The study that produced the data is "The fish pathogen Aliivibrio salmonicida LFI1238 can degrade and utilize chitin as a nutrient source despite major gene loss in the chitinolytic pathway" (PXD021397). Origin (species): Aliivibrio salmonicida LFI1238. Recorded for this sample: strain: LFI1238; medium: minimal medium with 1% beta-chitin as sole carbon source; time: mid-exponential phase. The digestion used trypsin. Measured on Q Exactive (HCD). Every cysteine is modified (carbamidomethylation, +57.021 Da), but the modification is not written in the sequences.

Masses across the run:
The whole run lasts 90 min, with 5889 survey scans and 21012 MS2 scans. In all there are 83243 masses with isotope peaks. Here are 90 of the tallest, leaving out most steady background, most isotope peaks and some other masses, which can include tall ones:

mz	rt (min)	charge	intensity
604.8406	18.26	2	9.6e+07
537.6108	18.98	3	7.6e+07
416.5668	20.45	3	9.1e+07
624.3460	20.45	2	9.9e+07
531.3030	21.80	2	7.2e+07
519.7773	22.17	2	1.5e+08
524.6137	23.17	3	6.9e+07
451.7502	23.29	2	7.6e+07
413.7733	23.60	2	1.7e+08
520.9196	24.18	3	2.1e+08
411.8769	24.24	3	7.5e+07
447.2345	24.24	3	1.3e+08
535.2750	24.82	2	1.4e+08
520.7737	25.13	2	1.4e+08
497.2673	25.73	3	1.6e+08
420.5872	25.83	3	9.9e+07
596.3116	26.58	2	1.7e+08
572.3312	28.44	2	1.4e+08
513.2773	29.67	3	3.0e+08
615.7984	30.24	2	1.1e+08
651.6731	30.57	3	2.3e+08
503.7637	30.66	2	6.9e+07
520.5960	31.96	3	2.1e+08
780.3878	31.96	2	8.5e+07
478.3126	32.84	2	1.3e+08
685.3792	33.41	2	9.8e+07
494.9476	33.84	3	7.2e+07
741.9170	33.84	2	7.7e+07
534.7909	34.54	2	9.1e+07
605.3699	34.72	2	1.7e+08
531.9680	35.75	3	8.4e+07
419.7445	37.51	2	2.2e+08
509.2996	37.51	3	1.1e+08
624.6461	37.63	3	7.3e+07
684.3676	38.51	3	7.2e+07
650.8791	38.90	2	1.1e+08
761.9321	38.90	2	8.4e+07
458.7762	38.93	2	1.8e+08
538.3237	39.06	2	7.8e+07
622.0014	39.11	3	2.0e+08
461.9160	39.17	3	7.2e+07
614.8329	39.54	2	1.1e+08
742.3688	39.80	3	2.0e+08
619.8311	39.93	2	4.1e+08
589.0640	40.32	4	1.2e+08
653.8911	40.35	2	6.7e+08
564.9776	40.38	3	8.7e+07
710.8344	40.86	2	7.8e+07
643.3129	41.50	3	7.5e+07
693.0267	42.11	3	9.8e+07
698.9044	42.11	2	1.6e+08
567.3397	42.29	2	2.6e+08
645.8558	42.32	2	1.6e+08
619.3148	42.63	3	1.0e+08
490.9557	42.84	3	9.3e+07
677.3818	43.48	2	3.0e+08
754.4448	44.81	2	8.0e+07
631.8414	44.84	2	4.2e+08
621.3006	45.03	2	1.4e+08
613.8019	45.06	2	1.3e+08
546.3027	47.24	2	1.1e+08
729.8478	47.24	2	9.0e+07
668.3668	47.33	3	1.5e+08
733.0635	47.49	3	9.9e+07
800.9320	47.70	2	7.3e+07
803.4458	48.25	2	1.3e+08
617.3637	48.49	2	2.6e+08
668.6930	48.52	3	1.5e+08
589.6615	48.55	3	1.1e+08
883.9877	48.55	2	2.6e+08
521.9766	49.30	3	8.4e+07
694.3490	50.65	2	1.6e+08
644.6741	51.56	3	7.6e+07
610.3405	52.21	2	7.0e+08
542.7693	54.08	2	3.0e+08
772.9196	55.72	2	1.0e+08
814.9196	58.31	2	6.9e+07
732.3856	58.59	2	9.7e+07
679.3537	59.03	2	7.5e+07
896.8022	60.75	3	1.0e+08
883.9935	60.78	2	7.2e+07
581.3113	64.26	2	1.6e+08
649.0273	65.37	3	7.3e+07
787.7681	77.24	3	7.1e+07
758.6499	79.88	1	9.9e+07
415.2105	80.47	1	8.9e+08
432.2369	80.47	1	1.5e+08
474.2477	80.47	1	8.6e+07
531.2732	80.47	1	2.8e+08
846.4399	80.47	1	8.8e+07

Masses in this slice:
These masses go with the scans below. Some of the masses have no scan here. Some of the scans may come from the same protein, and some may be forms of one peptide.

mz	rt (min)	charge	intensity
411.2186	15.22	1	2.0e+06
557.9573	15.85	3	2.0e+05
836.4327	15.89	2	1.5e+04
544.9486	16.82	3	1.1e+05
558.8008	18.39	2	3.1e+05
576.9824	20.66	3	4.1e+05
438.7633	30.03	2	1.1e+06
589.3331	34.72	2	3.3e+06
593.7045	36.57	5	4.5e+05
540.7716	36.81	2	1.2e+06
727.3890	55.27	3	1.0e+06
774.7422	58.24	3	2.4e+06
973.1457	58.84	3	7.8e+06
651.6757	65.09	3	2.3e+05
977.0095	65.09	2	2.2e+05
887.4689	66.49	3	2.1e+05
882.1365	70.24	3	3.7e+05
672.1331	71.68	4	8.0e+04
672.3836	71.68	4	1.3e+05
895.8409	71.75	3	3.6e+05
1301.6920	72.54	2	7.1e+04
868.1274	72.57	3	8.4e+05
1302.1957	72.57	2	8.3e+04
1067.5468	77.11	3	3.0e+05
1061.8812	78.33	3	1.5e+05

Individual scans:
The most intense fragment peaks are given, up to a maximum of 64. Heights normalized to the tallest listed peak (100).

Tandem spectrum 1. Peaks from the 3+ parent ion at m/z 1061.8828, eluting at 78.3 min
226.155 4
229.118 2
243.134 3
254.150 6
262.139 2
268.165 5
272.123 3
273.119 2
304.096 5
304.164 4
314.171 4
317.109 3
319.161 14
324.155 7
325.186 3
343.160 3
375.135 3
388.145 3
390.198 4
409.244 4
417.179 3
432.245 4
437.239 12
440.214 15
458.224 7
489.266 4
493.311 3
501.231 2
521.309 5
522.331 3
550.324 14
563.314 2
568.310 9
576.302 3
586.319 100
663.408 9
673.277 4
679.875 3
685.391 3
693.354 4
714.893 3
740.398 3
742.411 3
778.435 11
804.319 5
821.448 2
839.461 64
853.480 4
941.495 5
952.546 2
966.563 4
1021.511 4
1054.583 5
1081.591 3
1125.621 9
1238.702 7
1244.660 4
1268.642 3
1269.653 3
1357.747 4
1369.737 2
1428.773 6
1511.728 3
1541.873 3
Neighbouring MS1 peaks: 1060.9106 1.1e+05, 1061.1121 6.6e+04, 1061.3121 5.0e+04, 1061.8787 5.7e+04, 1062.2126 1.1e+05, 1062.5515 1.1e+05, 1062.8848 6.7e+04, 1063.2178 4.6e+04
Fragment assignments: 262.139 = y2 | 319.161 = y3 | 432.245 = y4 | 489.266 = y5 | 586.319 = y6 | 685.391 = y7 | 742.411 = y8 | 839.461 = y9 | 952.546 = y10 | 1268.642 = y13 | 1511.728 = y16 | 304.164 = b3 | 740.398 = b7 | 853.480 = b8 | 966.563 = b9 | 1081.591 = b10 | 1244.660 = b11 | 1357.747 = b12 | 1428.773 = b13 | 1541.873 = b14 | 568.310 = y6-H2O | 821.448 = y9-H2O | 229.118 = int. ID | 243.134 = int. EL | 254.150 = int. GVP | 268.165 = int. IPG | 304.096 = int. MGD | 317.109 = int. SDN | 324.155 = int. PPE | 325.186 = int. NIP | 343.160 = int. DNI | 375.135 = int. MGDA | 388.145 = int. ASDN | 417.179 = int. LMGD | 437.239 = int. PPEL | 440.214 = int. DNIP | 521.309 = int. PGVPGI | 550.324 = int. PPELI | 663.408 = int. PPELII | 1269.653 = y13 isotope
Proposed sequence: FGVPPELIIDYLALMGDASDNIPGVPGIGDK
Conf.: 99%
Not ruled out: none close

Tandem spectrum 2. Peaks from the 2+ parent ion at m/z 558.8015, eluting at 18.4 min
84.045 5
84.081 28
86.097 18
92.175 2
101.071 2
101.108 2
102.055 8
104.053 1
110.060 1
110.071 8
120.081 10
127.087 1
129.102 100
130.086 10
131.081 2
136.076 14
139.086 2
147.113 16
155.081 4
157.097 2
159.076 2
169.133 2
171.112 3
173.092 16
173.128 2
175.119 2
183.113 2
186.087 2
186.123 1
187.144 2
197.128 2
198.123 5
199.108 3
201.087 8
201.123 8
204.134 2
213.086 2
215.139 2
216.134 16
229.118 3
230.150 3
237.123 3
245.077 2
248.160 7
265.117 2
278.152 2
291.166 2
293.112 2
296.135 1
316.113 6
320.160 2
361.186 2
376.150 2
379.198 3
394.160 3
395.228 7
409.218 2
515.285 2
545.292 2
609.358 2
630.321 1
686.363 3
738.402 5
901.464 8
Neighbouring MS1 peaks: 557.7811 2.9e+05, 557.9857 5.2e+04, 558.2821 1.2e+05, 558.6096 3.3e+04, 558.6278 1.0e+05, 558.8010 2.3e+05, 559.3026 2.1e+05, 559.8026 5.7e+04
Fragment assignments: 147.113 = y1 | 248.160 = y2 | 395.228 = y3 | 609.358 = y5 | 738.402 = y6 | 901.464 = y7 | 515.285 = y8++ | 216.134 = b2 | 379.198 = b3 | 129.102 = y1-H2O | 130.086 = y1-NH3 | 230.150 = y2-H2O | 198.123 = b2-H2O | 199.108 = b2-NH3 | 361.186 = b3-H2O | 376.150 = int. YET-H2O | 394.160 = int. YET | 84.045 = imm(E-H2O) | 84.081 = imm(K-NH3) | 86.097 = imm(L/I) | 101.108 = imm(K) | 102.055 = imm(E) | 120.081 = imm(F) | 136.076 = imm(Y)
Proposed sequence: SKYETIFTK
Conf.: 99%
Not ruled out: none close

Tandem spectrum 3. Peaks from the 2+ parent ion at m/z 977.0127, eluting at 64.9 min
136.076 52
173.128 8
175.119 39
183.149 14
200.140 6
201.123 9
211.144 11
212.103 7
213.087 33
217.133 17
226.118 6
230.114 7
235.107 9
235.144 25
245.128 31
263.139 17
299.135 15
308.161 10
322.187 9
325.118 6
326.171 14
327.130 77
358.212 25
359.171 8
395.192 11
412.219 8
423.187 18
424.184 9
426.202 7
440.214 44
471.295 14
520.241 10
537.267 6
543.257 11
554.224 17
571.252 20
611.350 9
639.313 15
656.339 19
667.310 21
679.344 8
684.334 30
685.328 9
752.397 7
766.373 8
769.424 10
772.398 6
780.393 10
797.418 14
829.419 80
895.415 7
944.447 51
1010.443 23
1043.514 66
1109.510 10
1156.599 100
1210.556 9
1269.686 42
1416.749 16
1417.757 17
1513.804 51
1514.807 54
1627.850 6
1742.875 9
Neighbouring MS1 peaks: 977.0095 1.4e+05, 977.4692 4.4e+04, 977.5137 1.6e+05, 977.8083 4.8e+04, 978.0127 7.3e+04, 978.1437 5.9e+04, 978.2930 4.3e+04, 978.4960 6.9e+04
Fragment assignments: 175.119 = y1 | 322.187 = y2 | 772.398 = y6 | 829.419 = y7 | 944.447 = y8 | 1043.514 = y9 | 1156.599 = y10 | 1269.686 = y11 | 1416.749 = y12 | 1513.804 = y13 | 1627.850 = y14 | 1742.875 = y15 | 211.144 = b2 | 326.171 = b3 | 440.214 = b4 | 537.267 = b5 | 684.334 = b6 | 797.418 = b7 | 308.161 = b3-H2O | 423.187 = b4-NH3 | 520.241 = b5-NH3 | 667.310 = b6-NH3 | 780.393 = b7-NH3 | 183.149 = a2 | 412.219 = a4 | 656.339 = a6 | 769.424 = a7 | 212.103 = int. NP | 213.087 = int. PD | 217.133 = int. PF-CO | 245.128 = int. PF | 327.130 = int. PDN | 358.212 = int. PFI | 359.171 = int. NPF | 424.184 = int. PDNP | 471.295 = int. PFIL | 571.252 = int. PDNPF | 136.076 = imm(Y) | 1417.757 = y12 isotope | 1514.807 = y13 isotope
Proposed sequence: IPDNPFILVDGSSYLFR
Conf.: 99%
Not ruled out: none close
Probably mixed in: YVYALSLLDKEFDYTVDESFELDR (3+), giving 263.139 = b2 | 426.202 = b3 | 679.344 = y5 | 766.373 = y6 | 895.415 = y7 | 1010.443 = y8 | 1109.510 = y9 | 1210.556 = y10

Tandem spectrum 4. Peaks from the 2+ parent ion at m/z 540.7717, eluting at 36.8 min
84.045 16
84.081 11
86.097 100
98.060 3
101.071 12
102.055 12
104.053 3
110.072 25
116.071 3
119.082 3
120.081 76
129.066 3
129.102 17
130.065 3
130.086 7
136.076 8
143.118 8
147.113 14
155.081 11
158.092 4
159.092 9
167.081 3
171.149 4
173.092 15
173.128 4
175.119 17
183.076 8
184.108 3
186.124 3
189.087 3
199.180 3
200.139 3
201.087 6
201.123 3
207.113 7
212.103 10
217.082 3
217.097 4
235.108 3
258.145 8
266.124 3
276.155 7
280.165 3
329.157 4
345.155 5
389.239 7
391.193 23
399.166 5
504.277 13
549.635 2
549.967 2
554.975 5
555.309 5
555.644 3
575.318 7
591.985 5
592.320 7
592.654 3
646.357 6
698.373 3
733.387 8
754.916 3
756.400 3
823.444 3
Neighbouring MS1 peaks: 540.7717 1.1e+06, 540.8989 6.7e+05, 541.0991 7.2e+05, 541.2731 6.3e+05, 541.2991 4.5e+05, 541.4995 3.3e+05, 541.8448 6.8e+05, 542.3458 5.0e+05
Fragment assignments: 147.113 = y1 | 276.155 = y2 | 389.239 = y3 | 575.318 = y4 | 646.357 = y5 | 733.387 = y6 | 201.087 = b2 | 129.102 = y1-H2O | 130.086 = y1-NH3 | 258.145 = y2-H2O | 183.076 = b2-H2O | 102.055 = a1 | 173.092 = a2 | 207.113 = int. FS-CO | 217.097 = int. FS-H2O | 235.108 = int. FS | 345.155 = int. SAW | 84.045 = imm(E-H2O) | 84.081 = imm(K-NH3) | 86.097 = imm(L/I) | 120.081 = imm(F) | 159.092 = imm(W)
Proposed sequence: EAFSAWLEK
Conf.: 99%
Not ruled out: none close

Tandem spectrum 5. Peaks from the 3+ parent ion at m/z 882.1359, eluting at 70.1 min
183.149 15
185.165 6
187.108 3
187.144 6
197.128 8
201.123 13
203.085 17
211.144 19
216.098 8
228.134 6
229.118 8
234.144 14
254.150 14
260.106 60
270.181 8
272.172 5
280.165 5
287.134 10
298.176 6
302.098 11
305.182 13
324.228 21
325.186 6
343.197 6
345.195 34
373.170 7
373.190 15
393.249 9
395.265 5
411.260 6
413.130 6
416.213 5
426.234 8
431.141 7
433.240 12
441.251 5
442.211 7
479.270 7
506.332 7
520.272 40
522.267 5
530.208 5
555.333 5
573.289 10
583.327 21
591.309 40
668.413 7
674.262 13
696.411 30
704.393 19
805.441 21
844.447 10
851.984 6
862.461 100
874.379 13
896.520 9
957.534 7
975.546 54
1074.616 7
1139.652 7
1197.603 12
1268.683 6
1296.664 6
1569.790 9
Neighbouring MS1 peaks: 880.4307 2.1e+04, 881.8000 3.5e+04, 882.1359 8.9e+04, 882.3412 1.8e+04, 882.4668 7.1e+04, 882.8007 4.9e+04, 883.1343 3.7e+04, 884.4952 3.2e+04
Fragment assignments: 234.144 = y2 | 305.182 = y3 | 433.240 = y4 | 520.272 = y5 | 591.309 = y6 | 704.393 = y7 | 805.441 = y8 | 862.461 = y9 | 975.546 = y10 | 1074.616 = y11 | 203.085 = b2 | 260.106 = b3 | 373.190 = b4 | 583.327 = b6 | 696.411 = b7 | 896.520 = b9 | 1139.652 = b12 | 1268.683 = b13 | 1569.790 = b16 | 416.213 = y4-NH3 | 844.447 = y9-H2O | 957.534 = y10-H2O | 479.270 = y10-H2O++ | 345.195 = a4 | 555.333 = a6 | 668.413 = a7 | 183.149 = int. LP-CO | 201.123 = int. IS | 211.144 = int. LP | 216.098 = int. SQ | 229.118 = int. VE | 270.181 = int. VIG | 287.134 = int. ASQ | 302.098 = int. ADD | 324.228 = int. LPL | 343.197 = int. GTLA | 373.170 = int. SGVE | 411.260 = int. PLIS | 431.141 = int. EADD
Proposed sequence: AMGLPLISISGVEADDVIGTLASQASK with an M+1 precursor
Conf.: 99%
Not ruled out: none close

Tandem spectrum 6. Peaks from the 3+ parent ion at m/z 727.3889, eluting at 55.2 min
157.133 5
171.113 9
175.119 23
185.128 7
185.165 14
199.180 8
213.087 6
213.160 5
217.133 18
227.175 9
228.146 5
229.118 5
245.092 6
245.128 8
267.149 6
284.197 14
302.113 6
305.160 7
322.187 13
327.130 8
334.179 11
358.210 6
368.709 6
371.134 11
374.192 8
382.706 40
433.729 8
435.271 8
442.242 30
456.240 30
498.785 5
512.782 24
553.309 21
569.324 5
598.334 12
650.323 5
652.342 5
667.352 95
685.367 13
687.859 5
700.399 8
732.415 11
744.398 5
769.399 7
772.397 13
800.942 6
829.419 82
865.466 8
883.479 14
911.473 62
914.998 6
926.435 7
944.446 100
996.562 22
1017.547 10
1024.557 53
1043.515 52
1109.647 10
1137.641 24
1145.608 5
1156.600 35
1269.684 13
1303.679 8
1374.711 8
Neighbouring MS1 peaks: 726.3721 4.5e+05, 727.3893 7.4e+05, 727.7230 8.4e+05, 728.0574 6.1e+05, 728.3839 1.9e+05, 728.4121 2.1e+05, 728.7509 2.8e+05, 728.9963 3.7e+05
Against scan 3, this peptide measures about 227.13 Da heavier. Recurring here: that scan's y1, y2, y6, y7, y8, y9, y10 and y11. Shifted by that mass: that scan's b3 to 553.309 (b5 here), b4 to 667.352 (b6 here), b6 to 911.473 (b8 here), b7 to 1024.557 (b9 here).
Fragment assignments: 175.119 = y1 | 322.187 = y2 | 435.271 = y3 | 598.334 = y4 | 685.367 = y5 | 772.397 = y6 | 829.419 = y7 | 944.446 = y8 | 1043.515 = y9 | 1156.600 = y10 | 1269.684 = y11 | 228.146 = b2 | 553.309 = b5 | 667.352 = b6 | 334.179 = b6++ | 382.706 = b7++ | 911.473 = b8 | 456.240 = b8++ | 1024.557 = b9 | 512.782 = b9++ | 1137.641 = b10 | 569.324 = b10++ | 305.160 = y2-NH3 | 926.435 = y8-H2O | 650.323 = b6-NH3 | 374.192 = b7-NH3++ | 883.479 = a8 | 996.562 = a9 | 1109.647 = a10 | 185.165 = int. LV-CO | 199.180 = int. IL-CO | 213.087 = int. PD | 213.160 = int. LV | 217.133 = int. PF-CO | 227.175 = int. IL | 245.128 = int. PF | 327.130 = int. PDN | 358.210 = int. PFI
Proposed sequence: ARIPDNPFILVDGSSYLFR
Conf.: 99%
Not ruled out: none close

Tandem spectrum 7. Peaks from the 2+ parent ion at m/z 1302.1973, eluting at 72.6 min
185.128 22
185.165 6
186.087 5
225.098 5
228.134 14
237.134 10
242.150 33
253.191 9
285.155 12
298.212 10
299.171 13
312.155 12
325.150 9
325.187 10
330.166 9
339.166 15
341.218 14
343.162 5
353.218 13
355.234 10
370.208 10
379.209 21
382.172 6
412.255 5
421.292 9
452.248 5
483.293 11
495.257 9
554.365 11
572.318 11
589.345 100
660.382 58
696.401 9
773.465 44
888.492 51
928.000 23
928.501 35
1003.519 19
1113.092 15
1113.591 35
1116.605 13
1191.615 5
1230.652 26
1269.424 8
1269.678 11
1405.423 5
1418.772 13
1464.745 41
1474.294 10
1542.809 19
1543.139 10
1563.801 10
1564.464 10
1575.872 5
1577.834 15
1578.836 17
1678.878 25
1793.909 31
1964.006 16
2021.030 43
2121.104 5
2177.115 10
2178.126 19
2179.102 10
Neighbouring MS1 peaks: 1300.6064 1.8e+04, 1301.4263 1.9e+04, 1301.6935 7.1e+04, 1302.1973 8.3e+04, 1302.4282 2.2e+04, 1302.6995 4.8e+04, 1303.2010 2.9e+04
Fragment assignments: 379.209 = y3 | 589.345 = y5 | 660.382 = y6 | 773.465 = y7 | 888.492 = y8 | 1003.519 = y9 | 1116.605 = y10 | 1230.652 = y11 | 1464.745 = y13 | 1577.834 = y14 | 1678.878 = y15 | 1793.909 = y16 | 1964.006 = y18 | 2021.030 = y19 | 2177.115 = y21 | 185.128 = b2 | 298.212 = b3 | 483.293 = b5 | 696.401 = b8 | 572.318 = y5-NH3 | 186.087 = int. QG | 228.134 = int. NL | 242.150 = int. LQ | 285.155 = int. QGV | 299.171 = int. LQG | 312.155 = int. LDT-H2O | 330.166 = int. LDT | 343.162 = int. NLD | 355.234 = int. LLQ | 412.255 = int. LLQG | 1578.836 = y14 isotope | 2178.126 = y21 isotope
Proposed sequence: ALLQGVGGLDTLYANLDDIAPLGFR with an M+1 precursor
Conf.: 99%
Not ruled out: none close

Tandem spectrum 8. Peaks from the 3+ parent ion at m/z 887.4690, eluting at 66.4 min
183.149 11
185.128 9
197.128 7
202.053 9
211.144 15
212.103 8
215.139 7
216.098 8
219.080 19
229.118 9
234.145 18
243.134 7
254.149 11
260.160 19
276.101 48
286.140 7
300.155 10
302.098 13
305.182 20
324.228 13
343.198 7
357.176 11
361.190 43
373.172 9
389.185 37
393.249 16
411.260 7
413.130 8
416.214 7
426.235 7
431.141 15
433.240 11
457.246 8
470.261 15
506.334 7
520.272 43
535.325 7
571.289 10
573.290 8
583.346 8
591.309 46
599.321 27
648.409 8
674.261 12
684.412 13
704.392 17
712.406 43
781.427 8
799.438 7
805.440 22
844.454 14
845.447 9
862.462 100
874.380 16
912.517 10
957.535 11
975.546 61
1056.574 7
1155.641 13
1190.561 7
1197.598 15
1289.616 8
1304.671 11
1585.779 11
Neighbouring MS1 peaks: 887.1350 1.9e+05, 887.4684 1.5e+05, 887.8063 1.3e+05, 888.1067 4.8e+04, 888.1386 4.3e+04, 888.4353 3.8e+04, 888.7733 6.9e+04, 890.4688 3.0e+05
Fragment assignments: 234.145 = y2 | 305.182 = y3 | 433.240 = y4 | 520.272 = y5 | 591.309 = y6 | 704.392 = y7 | 805.440 = y8 | 862.462 = y9 | 975.546 = y10 | 1304.671 = y13 | 219.080 = b2 | 276.101 = b3 | 389.185 = b4 | 599.321 = b6 | 712.406 = b7 | 799.438 = b8 | 912.517 = b9 | 1056.574 = b11 | 1155.641 = b12 | 1585.779 = b16 | 416.214 = y4-NH3 | 844.454 = y9-H2O | 957.535 = y10-H2O | 212.103 = b3-CH4SO | 535.325 = b6-CH4SO | 648.409 = b7-CH4SO | 781.427 = b8-H2O | 361.190 = a4 | 684.412 = a7 | 183.149 = int. LP-CO | 185.128 = int. LA | 197.128 = int. TL-H2O | 211.144 = int. LP | 215.139 = int. TL | 216.098 = int. SQ | 229.118 = int. VE | 286.140 = int. GVE | 300.155 = int. VEA | 302.098 = int. ADD | 324.228 = int. LPL | 343.198 = int. GTLA | 357.176 = int. GVEA | 373.172 = int. SGVE | 411.260 = int. PLIS | 431.141 = int. EADD
Proposed sequence: AM(+15.99)GLPLISISGVEADDVIGTLASQASK with an M+1 precursor
Conf.: 99%
Not ruled out: none close

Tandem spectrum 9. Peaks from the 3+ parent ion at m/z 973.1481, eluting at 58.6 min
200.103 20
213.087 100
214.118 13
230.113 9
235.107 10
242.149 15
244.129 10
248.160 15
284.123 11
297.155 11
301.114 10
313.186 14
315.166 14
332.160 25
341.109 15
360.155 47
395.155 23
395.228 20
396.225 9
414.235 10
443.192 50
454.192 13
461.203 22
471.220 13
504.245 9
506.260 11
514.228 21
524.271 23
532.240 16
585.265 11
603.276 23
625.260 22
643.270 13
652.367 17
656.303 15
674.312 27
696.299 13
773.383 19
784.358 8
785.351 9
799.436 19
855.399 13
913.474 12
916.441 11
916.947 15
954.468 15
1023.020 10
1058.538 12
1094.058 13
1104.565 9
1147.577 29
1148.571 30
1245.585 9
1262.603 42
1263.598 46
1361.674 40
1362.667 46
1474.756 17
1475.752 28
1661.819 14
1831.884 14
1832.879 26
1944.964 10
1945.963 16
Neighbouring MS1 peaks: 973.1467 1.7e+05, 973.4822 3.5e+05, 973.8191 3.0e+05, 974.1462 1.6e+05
Fragment assignments: no ion series assigned
Proposed sequence: no confident match
Several fragments fit a peptide of similar m/z: QAPDFTAAAVLGNGEIVDSFNFKEFTK (3+), giving 200.103 = b2 | 248.160 = y2 | 297.155 = b3 | 395.228 = y3 | 524.271 = y4 | 652.367 = y5 | 799.436 = y6 | 913.474 = y7 | 1147.577 = y9 | 1262.603 = y10 | 1361.674 = y11 | 1474.756 = y12 | 1831.884 = y16 | 1944.964 = y17

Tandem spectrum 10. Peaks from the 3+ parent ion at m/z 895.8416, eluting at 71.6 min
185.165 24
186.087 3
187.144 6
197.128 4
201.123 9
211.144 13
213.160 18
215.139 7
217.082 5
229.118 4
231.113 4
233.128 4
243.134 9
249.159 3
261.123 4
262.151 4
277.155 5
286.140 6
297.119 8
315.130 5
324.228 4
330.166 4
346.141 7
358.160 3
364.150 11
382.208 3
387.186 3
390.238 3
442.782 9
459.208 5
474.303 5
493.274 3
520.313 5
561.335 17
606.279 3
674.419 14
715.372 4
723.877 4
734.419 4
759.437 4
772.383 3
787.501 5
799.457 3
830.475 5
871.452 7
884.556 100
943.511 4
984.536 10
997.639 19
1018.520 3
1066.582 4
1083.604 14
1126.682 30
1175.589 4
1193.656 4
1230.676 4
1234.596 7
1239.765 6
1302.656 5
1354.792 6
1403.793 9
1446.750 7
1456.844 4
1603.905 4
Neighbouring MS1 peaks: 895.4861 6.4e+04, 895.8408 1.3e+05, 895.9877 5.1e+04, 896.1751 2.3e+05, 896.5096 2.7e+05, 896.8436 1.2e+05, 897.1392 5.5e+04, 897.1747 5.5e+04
Fragment assignments: 262.151 = y2 | 474.303 = y4 | 561.335 = y5 | 674.419 = y6 | 787.501 = y7 | 884.556 = y8 | 442.782 = y8++ | 997.639 = y9 | 1126.682 = y10 | 1239.765 = y11 | 1354.792 = y12 | 213.160 = b2 | 799.457 = b7 | 984.536 = b9 | 1083.604 = b10 | 1230.676 = b11 | 1446.750 = b13 | 723.877 = b13++ | 1066.582 = b10-NH3 | 185.165 = a2 | 186.087 = int. NA | 201.123 = int. VT | 211.144 = int. LP | 215.139 = int. IE-CO | 217.082 = int. TD | 229.118 = int. DI | 243.134 = int. IE | 324.228 = int. LPL | 330.166 = int. TDI | 346.141 = int. FTD-H2O | 358.160 = int. DIE | 364.150 = int. FTD | 459.208 = int. TDIE
Proposed sequence: LVTDEKLNAVFTDIELPLISVLSR
Conf.: 99%
Not ruled out: none close

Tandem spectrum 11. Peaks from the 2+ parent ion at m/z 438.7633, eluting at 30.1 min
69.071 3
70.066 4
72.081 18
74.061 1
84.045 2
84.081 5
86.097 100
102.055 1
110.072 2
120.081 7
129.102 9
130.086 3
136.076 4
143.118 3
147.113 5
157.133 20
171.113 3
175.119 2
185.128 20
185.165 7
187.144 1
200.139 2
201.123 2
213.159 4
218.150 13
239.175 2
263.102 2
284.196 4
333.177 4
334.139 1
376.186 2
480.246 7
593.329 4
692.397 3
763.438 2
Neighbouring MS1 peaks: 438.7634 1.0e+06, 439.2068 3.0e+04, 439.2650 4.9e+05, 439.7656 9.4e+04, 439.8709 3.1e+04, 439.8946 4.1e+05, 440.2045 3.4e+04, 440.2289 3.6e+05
Fragment assignments: 147.113 = y1 | 218.150 = y2 | 333.177 = y3 | 480.246 = y4 | 593.329 = y5 | 692.397 = y6 | 763.438 = y7 | 185.128 = b2 | 284.196 = b3 | 129.102 = y1-H2O | 130.086 = y1-NH3 | 200.139 = y2-H2O | 201.123 = y2-NH3 | 157.133 = a2 | 143.118 = int. AV-CO | 171.113 = int. AV | 185.165 = int. VI-CO | 213.159 = int. VI | 263.102 = int. FD | 334.139 = int. FDA | 376.186 = int. IFD | 72.081 = imm(V) | 84.081 = imm(K-NH3) | 86.097 = imm(L/I) | 120.081 = imm(F)
Proposed sequence: IAVIFDAK
Conf.: 99%
Not ruled out: none close

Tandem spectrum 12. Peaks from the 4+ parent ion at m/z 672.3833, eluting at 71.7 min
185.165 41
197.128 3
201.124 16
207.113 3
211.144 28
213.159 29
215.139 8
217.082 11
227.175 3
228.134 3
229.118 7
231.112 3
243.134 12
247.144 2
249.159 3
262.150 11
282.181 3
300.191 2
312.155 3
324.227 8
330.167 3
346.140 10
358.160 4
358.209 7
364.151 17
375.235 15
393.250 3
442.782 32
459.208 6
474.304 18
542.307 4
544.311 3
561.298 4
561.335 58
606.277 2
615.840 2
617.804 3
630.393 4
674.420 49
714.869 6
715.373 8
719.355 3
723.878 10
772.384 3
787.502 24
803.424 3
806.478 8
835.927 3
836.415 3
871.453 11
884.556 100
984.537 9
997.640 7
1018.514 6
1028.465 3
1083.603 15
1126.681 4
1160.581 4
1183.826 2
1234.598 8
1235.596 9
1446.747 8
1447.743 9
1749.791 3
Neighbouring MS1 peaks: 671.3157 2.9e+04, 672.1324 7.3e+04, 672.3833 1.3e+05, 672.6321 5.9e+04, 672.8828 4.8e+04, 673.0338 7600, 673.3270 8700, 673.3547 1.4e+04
Fragment assignments: 262.150 = y2 | 375.235 = y3 | 474.304 = y4 | 561.335 = y5 | 674.420 = y6 | 787.502 = y7 | 884.556 = y8 | 442.782 = y8++ | 997.640 = y9 | 1126.681 = y10 | 213.159 = b2 | 984.537 = b9 | 1083.603 = b10 | 542.307 = b10++ | 615.840 = b11++ | 1446.747 = b13 | 723.878 = b13++ | 358.209 = y3-NH3 | 544.311 = y5-NH3 | 714.869 = b13-H2O++ | 835.927 = b15-H2O++ | 185.165 = a2 | 201.124 = int. VT | 211.144 = int. LP | 215.139 = int. IE-CO | 217.082 = int. TD | 227.175 = int. LI | 228.134 = int. LN | 229.118 = int. DI | 243.134 = int. IE | 247.144 = int. VF | 282.181 = int. ISV-H2O | 300.191 = int. ISV | 312.155 = int. TDI-H2O | 324.227 = int. LPL | 330.167 = int. TDI | 346.140 = int. FTD-H2O | 358.160 = int. DIE | 364.151 = int. FTD | 459.208 = int. TDIE | 715.373 = b13-H2O++ isotope | 1447.743 = b13 isotope
Proposed sequence: LVTDEKLNAVFTDIELPLISVLSR with an M+1 precursor
Conf.: 99%
Not ruled out: none close

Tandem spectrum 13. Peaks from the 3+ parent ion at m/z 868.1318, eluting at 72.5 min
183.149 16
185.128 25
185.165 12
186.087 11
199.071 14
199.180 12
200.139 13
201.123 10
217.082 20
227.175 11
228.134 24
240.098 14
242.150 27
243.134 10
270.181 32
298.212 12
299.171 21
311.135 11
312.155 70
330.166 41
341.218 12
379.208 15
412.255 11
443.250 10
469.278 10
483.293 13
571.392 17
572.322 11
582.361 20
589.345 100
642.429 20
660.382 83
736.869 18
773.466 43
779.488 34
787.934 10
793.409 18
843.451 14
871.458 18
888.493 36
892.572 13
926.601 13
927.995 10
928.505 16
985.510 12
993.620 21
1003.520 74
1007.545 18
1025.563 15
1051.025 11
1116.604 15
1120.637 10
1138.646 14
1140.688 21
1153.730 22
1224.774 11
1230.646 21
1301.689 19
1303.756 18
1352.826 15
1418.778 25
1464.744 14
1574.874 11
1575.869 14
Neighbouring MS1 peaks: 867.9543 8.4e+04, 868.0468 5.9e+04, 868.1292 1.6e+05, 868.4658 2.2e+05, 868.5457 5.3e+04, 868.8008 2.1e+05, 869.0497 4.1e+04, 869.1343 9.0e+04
Fragment assignments: 379.208 = y3 | 589.345 = y5 | 660.382 = y6 | 773.466 = y7 | 888.493 = y8 | 1003.520 = y9 | 1116.604 = y10 | 1230.646 = y11 | 1464.744 = y13 | 185.128 = b2 | 298.212 = b3 | 483.293 = b5 | 582.361 = b6 | 1025.563 = b11 | 1138.646 = b12 | 572.322 = y5-NH3 | 871.458 = y8-NH3 | 985.510 = y9-H2O | 1007.545 = b11-H2O | 1120.637 = b12-H2O | 1301.689 = precursor++ | 186.087 = int. QG | 199.180 = int. LL-CO | 200.139 = int. NL-CO | 227.175 = int. LL | 228.134 = int. NL | 242.150 = int. LQ | 299.171 = int. LQG | 412.255 = int. LLQG
Proposed sequence: ALLQGVGGLDTLYANLDDIAPLGFR
Conf.: 99%
Not ruled out: none close
Probably mixed in: DTLIEQAEQGVDYFTIHAGLLLR (3+), giving 217.082 = b2 | 330.166 = b3 | 443.250 = b4 | 571.392 = y5 | 642.429 = y6 | 779.488 = y7 | 892.572 = y8 | 993.620 = y9 | 1140.688 = y10 | 1303.756 = y11 | 1418.778 = y12 | 1574.874 = y14

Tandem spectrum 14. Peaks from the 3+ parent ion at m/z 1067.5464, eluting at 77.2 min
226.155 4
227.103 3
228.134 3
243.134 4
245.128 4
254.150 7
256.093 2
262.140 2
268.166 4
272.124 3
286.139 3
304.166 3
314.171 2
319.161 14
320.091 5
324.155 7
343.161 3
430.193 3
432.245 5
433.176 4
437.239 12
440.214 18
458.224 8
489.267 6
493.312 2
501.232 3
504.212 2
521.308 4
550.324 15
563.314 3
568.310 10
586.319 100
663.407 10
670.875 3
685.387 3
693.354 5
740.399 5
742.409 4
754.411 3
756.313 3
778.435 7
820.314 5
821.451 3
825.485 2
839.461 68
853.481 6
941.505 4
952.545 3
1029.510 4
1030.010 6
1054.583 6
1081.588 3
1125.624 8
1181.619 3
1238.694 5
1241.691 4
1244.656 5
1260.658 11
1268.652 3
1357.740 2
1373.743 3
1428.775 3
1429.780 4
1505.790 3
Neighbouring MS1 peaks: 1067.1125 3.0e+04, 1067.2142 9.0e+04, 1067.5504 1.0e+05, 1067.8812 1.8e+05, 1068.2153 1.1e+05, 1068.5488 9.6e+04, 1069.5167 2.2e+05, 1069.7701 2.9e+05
Fragment assignments: 262.140 = y2 | 319.161 = y3 | 432.245 = y4 | 489.267 = y5 | 586.319 = y6 | 685.387 = y7 | 742.409 = y8 | 839.461 = y9 | 952.545 = y10 | 1181.619 = y12 | 1268.652 = y13 | 304.166 = b3 | 740.399 = b7 | 853.481 = b8 | 1081.588 = b10 | 1244.656 = b11 | 1357.740 = b12 | 1428.775 = b13 | 568.310 = y6-H2O | 821.451 = y9-H2O | 825.485 = a8 | 227.103 = int. PE | 228.134 = int. NI | 243.134 = int. EL | 254.150 = int. GVP | 268.166 = int. IPG | 286.139 = int. IGD | 320.091 = int. M(+15.99)GD | 324.155 = int. PPE | 343.161 = int. DNI | 430.193 = int. SDNI | 433.176 = int. LM(+15.99)GD | 437.239 = int. PPEL | 440.214 = int. DNIP | 521.308 = int. PGVPGI | 550.324 = int. PPELI | 663.407 = int. PPELII | 1429.780 = b13 isotope
Proposed sequence: FGVPPELIIDYLALM(+15.99)GDASDNIPGVPGIGDK with an M+1 precursor
Conf.: 99%
Not ruled out: none close

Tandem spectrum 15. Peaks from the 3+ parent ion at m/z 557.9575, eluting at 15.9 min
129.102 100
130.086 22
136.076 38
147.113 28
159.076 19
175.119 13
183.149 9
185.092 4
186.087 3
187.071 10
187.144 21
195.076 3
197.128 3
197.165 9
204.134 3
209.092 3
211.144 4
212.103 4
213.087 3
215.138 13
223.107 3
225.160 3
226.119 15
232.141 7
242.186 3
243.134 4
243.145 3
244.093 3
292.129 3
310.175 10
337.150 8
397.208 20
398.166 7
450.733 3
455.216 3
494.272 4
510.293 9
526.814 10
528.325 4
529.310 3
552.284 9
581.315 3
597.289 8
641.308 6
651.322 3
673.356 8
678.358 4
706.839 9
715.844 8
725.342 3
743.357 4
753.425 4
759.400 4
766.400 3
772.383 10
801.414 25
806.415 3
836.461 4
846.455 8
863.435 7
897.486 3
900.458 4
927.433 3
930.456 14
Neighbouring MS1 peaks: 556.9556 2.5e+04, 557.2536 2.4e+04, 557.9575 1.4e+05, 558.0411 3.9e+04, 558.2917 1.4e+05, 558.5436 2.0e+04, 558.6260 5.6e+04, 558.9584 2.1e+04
Fragment assignments: 147.113 = y1 | 310.175 = y2 | 397.208 = y3 | 510.293 = y4 | 673.356 = y5 | 801.414 = y7 | 930.456 = y8 | 651.322 = y11++ | 715.844 = y12++ | 772.383 = y13++ | 242.186 = b2 | 129.102 = y1-H2O | 130.086 = y1-NH3 | 706.839 = y12-H2O++ | 225.160 = b2-NH3 | 597.289 = b5-NH3 | 552.284 = precursor-NH3+++ | 292.129 = int. GAY | 136.076 = imm(Y)
Proposed sequence: KLEENKEGAYLSYK
Conf.: 99%
Not ruled out: none close

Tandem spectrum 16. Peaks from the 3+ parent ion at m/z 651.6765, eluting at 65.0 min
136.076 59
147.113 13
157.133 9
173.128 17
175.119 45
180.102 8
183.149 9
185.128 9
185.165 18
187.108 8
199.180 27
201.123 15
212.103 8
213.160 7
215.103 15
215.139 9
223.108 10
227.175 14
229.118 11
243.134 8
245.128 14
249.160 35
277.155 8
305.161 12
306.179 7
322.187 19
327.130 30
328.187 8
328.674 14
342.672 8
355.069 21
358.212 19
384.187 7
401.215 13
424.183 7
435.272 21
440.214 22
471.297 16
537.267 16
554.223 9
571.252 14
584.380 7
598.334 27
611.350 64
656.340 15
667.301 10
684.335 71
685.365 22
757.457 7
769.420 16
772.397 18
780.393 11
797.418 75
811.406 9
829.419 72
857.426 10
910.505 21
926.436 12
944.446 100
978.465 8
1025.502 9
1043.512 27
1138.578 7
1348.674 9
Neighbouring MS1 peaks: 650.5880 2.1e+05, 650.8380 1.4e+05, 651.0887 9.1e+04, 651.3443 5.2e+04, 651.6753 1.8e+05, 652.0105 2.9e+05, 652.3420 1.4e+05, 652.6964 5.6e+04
Same neutral mass as scan 3, in a different charge state and at about the same time. The peaks in common include scan 3's b6, b7, y1, y2, y6, y7, y8 and y9.
Fragment assignments: 175.119 = y1 | 322.187 = y2 | 435.272 = y3 | 598.334 = y4 | 685.365 = y5 | 772.397 = y6 | 829.419 = y7 | 944.446 = y8 | 1043.512 = y9 | 440.214 = b4 | 537.267 = b5 | 684.335 = b6 | 797.418 = b7 | 910.505 = b8 | 305.161 = y2-NH3 | 811.406 = y7-H2O | 926.436 = y8-H2O | 1025.502 = y9-H2O | 1138.578 = y10-H2O | 667.301 = b6-NH3 | 780.393 = b7-NH3 | 183.149 = a2 | 656.340 = a6 | 769.420 = a7 | 185.165 = int. LV-CO | 187.108 = int. VD-CO | 199.180 = int. IL-CO | 212.103 = int. NP | 213.160 = int. LV | 215.103 = int. VD | 227.175 = int. IL | 245.128 = int. PF | 249.160 = int. YL-CO | 277.155 = int. YL | 327.130 = int. PDN | 328.187 = int. LVD | 358.212 = int. PFI | 424.183 = int. PDNP | 471.297 = int. PFIL | 571.252 = int. PDNPF | 136.076 = imm(Y)
Proposed sequence: IPDNPFILVDGSSYLFR
Conf.: 99%
Not ruled out: none close

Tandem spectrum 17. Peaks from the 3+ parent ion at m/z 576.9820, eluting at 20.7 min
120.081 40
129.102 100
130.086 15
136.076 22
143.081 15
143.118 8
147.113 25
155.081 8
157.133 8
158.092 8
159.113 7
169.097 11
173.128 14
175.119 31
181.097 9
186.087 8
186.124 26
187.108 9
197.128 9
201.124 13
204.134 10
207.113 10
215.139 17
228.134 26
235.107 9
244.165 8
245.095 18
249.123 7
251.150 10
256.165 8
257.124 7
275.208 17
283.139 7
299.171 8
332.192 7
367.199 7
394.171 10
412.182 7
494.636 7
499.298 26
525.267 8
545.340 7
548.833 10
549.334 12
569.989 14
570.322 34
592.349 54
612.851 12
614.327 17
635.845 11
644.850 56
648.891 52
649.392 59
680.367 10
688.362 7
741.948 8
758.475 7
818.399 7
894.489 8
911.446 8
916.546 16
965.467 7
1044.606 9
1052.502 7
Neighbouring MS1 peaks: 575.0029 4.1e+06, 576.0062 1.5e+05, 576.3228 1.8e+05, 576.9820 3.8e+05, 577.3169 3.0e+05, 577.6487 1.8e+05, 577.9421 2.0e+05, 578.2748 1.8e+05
Fragment assignments: 147.113 = y1 | 275.208 = y2 | 758.475 = y7 | 916.546 = y9 | 1044.606 = y10 | 644.850 = y12++ | 680.367 = y13++ | 143.081 = b2 | 256.165 = b3 | 129.102 = y1-H2O | 130.086 = y1-NH3 | 612.851 = y12-CH4SO++ | 635.845 = y12-H2O++
Proposed sequence: AAINAPM(+15.99)QGTAADIIKK
Conf.: 99%
Not ruled out: none close

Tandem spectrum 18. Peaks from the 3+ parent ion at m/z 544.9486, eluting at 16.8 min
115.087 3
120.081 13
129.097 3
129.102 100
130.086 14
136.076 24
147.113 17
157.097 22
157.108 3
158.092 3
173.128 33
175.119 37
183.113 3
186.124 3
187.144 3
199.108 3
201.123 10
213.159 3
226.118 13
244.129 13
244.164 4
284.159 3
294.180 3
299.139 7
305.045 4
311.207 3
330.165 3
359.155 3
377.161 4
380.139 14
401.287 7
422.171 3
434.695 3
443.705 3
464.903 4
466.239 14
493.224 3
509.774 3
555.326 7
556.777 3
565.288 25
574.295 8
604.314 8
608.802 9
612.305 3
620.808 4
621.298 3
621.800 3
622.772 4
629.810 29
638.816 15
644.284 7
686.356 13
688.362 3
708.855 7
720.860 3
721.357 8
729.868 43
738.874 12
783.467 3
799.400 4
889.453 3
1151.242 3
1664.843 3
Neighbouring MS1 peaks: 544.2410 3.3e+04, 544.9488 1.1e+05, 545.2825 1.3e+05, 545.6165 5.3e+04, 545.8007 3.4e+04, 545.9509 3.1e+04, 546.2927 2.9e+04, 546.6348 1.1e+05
Fragment assignments: 175.119 = y1 | 244.164 = y3++ | 509.774 = y8++ | 574.295 = y9++ | 638.816 = y10++ | 738.874 = y12++ | 157.097 = b2 | 244.129 = b3 | 729.868 = b13++ | 157.108 = y1-H2O | 158.092 = y1-NH3 | 565.288 = y9-H2O++ | 629.810 = y10-H2O++ | 686.356 = y11-H2O++ | 226.118 = b3-H2O | 720.860 = b13-H2O++ | 721.357 = b13-NH3++ | 129.102 = a2 | 173.128 = int. SI-CO | 183.113 = int. SI-H2O | 201.123 = int. SI | 330.165 = int. SIE
Proposed sequence: GVSIEEVTSEDRRR
Conf.: 99%
Not ruled out: none close

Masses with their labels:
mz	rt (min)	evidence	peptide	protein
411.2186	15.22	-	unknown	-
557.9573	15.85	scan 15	KLEENKEGAYLSYK	polA
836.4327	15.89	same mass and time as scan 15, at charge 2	KLEENKEGAYLSYK	polA
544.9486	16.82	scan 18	GVSIEEVTSEDRRR	polA
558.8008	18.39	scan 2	SKYETIFTK	polA
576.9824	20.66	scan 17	AAINAPM(+15.99)QGTAADIIKK	polA
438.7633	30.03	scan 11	IAVIFDAK	polA
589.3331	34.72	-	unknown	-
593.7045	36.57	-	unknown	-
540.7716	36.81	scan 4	EAFSAWLEK	polA
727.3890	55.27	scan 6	ARIPDNPFILVDGSSYLFR	polA
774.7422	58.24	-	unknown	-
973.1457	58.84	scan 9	unknown	-
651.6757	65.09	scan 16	IPDNPFILVDGSSYLFR	polA
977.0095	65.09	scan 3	IPDNPFILVDGSSYLFR	polA
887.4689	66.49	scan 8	AM(+15.99)GLPLISISGVEADDVIGTLASQASK with an M+1 precursor	polA
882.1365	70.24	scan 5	AMGLPLISISGVEADDVIGTLASQASK with an M+1 precursor	polA
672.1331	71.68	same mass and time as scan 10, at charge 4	LVTDEKLNAVFTDIELPLISVLSR	polA
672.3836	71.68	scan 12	LVTDEKLNAVFTDIELPLISVLSR with an M+1 precursor	polA
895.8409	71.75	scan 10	LVTDEKLNAVFTDIELPLISVLSR	polA
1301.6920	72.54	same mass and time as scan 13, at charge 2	ALLQGVGGLDTLYANLDDIAPLGFR	polA
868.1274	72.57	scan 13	ALLQGVGGLDTLYANLDDIAPLGFR	polA
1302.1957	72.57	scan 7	ALLQGVGGLDTLYANLDDIAPLGFR with an M+1 precursor	polA
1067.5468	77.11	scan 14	FGVPPELIIDYLALM(+15.99)GDASDNIPGVPGIGDK with an M+1 precursor	polA
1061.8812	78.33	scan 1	FGVPPELIIDYLALMGDASDNIPGVPGIGDK	polA

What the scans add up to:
- Scans 1, 2, 3, 4, 5, 6, 7, 8, 10, 11, 12, 13, 14, 15, 16, 17 and 18: 12 peptides of DNA polymerase I (polA, B6EPK8). These scans cover residues 2-20, 58-65, 101-127, 169-199, 203-227, 235-248, 333-350, 521-544, 748-761 and 847-863 of its 934 residues.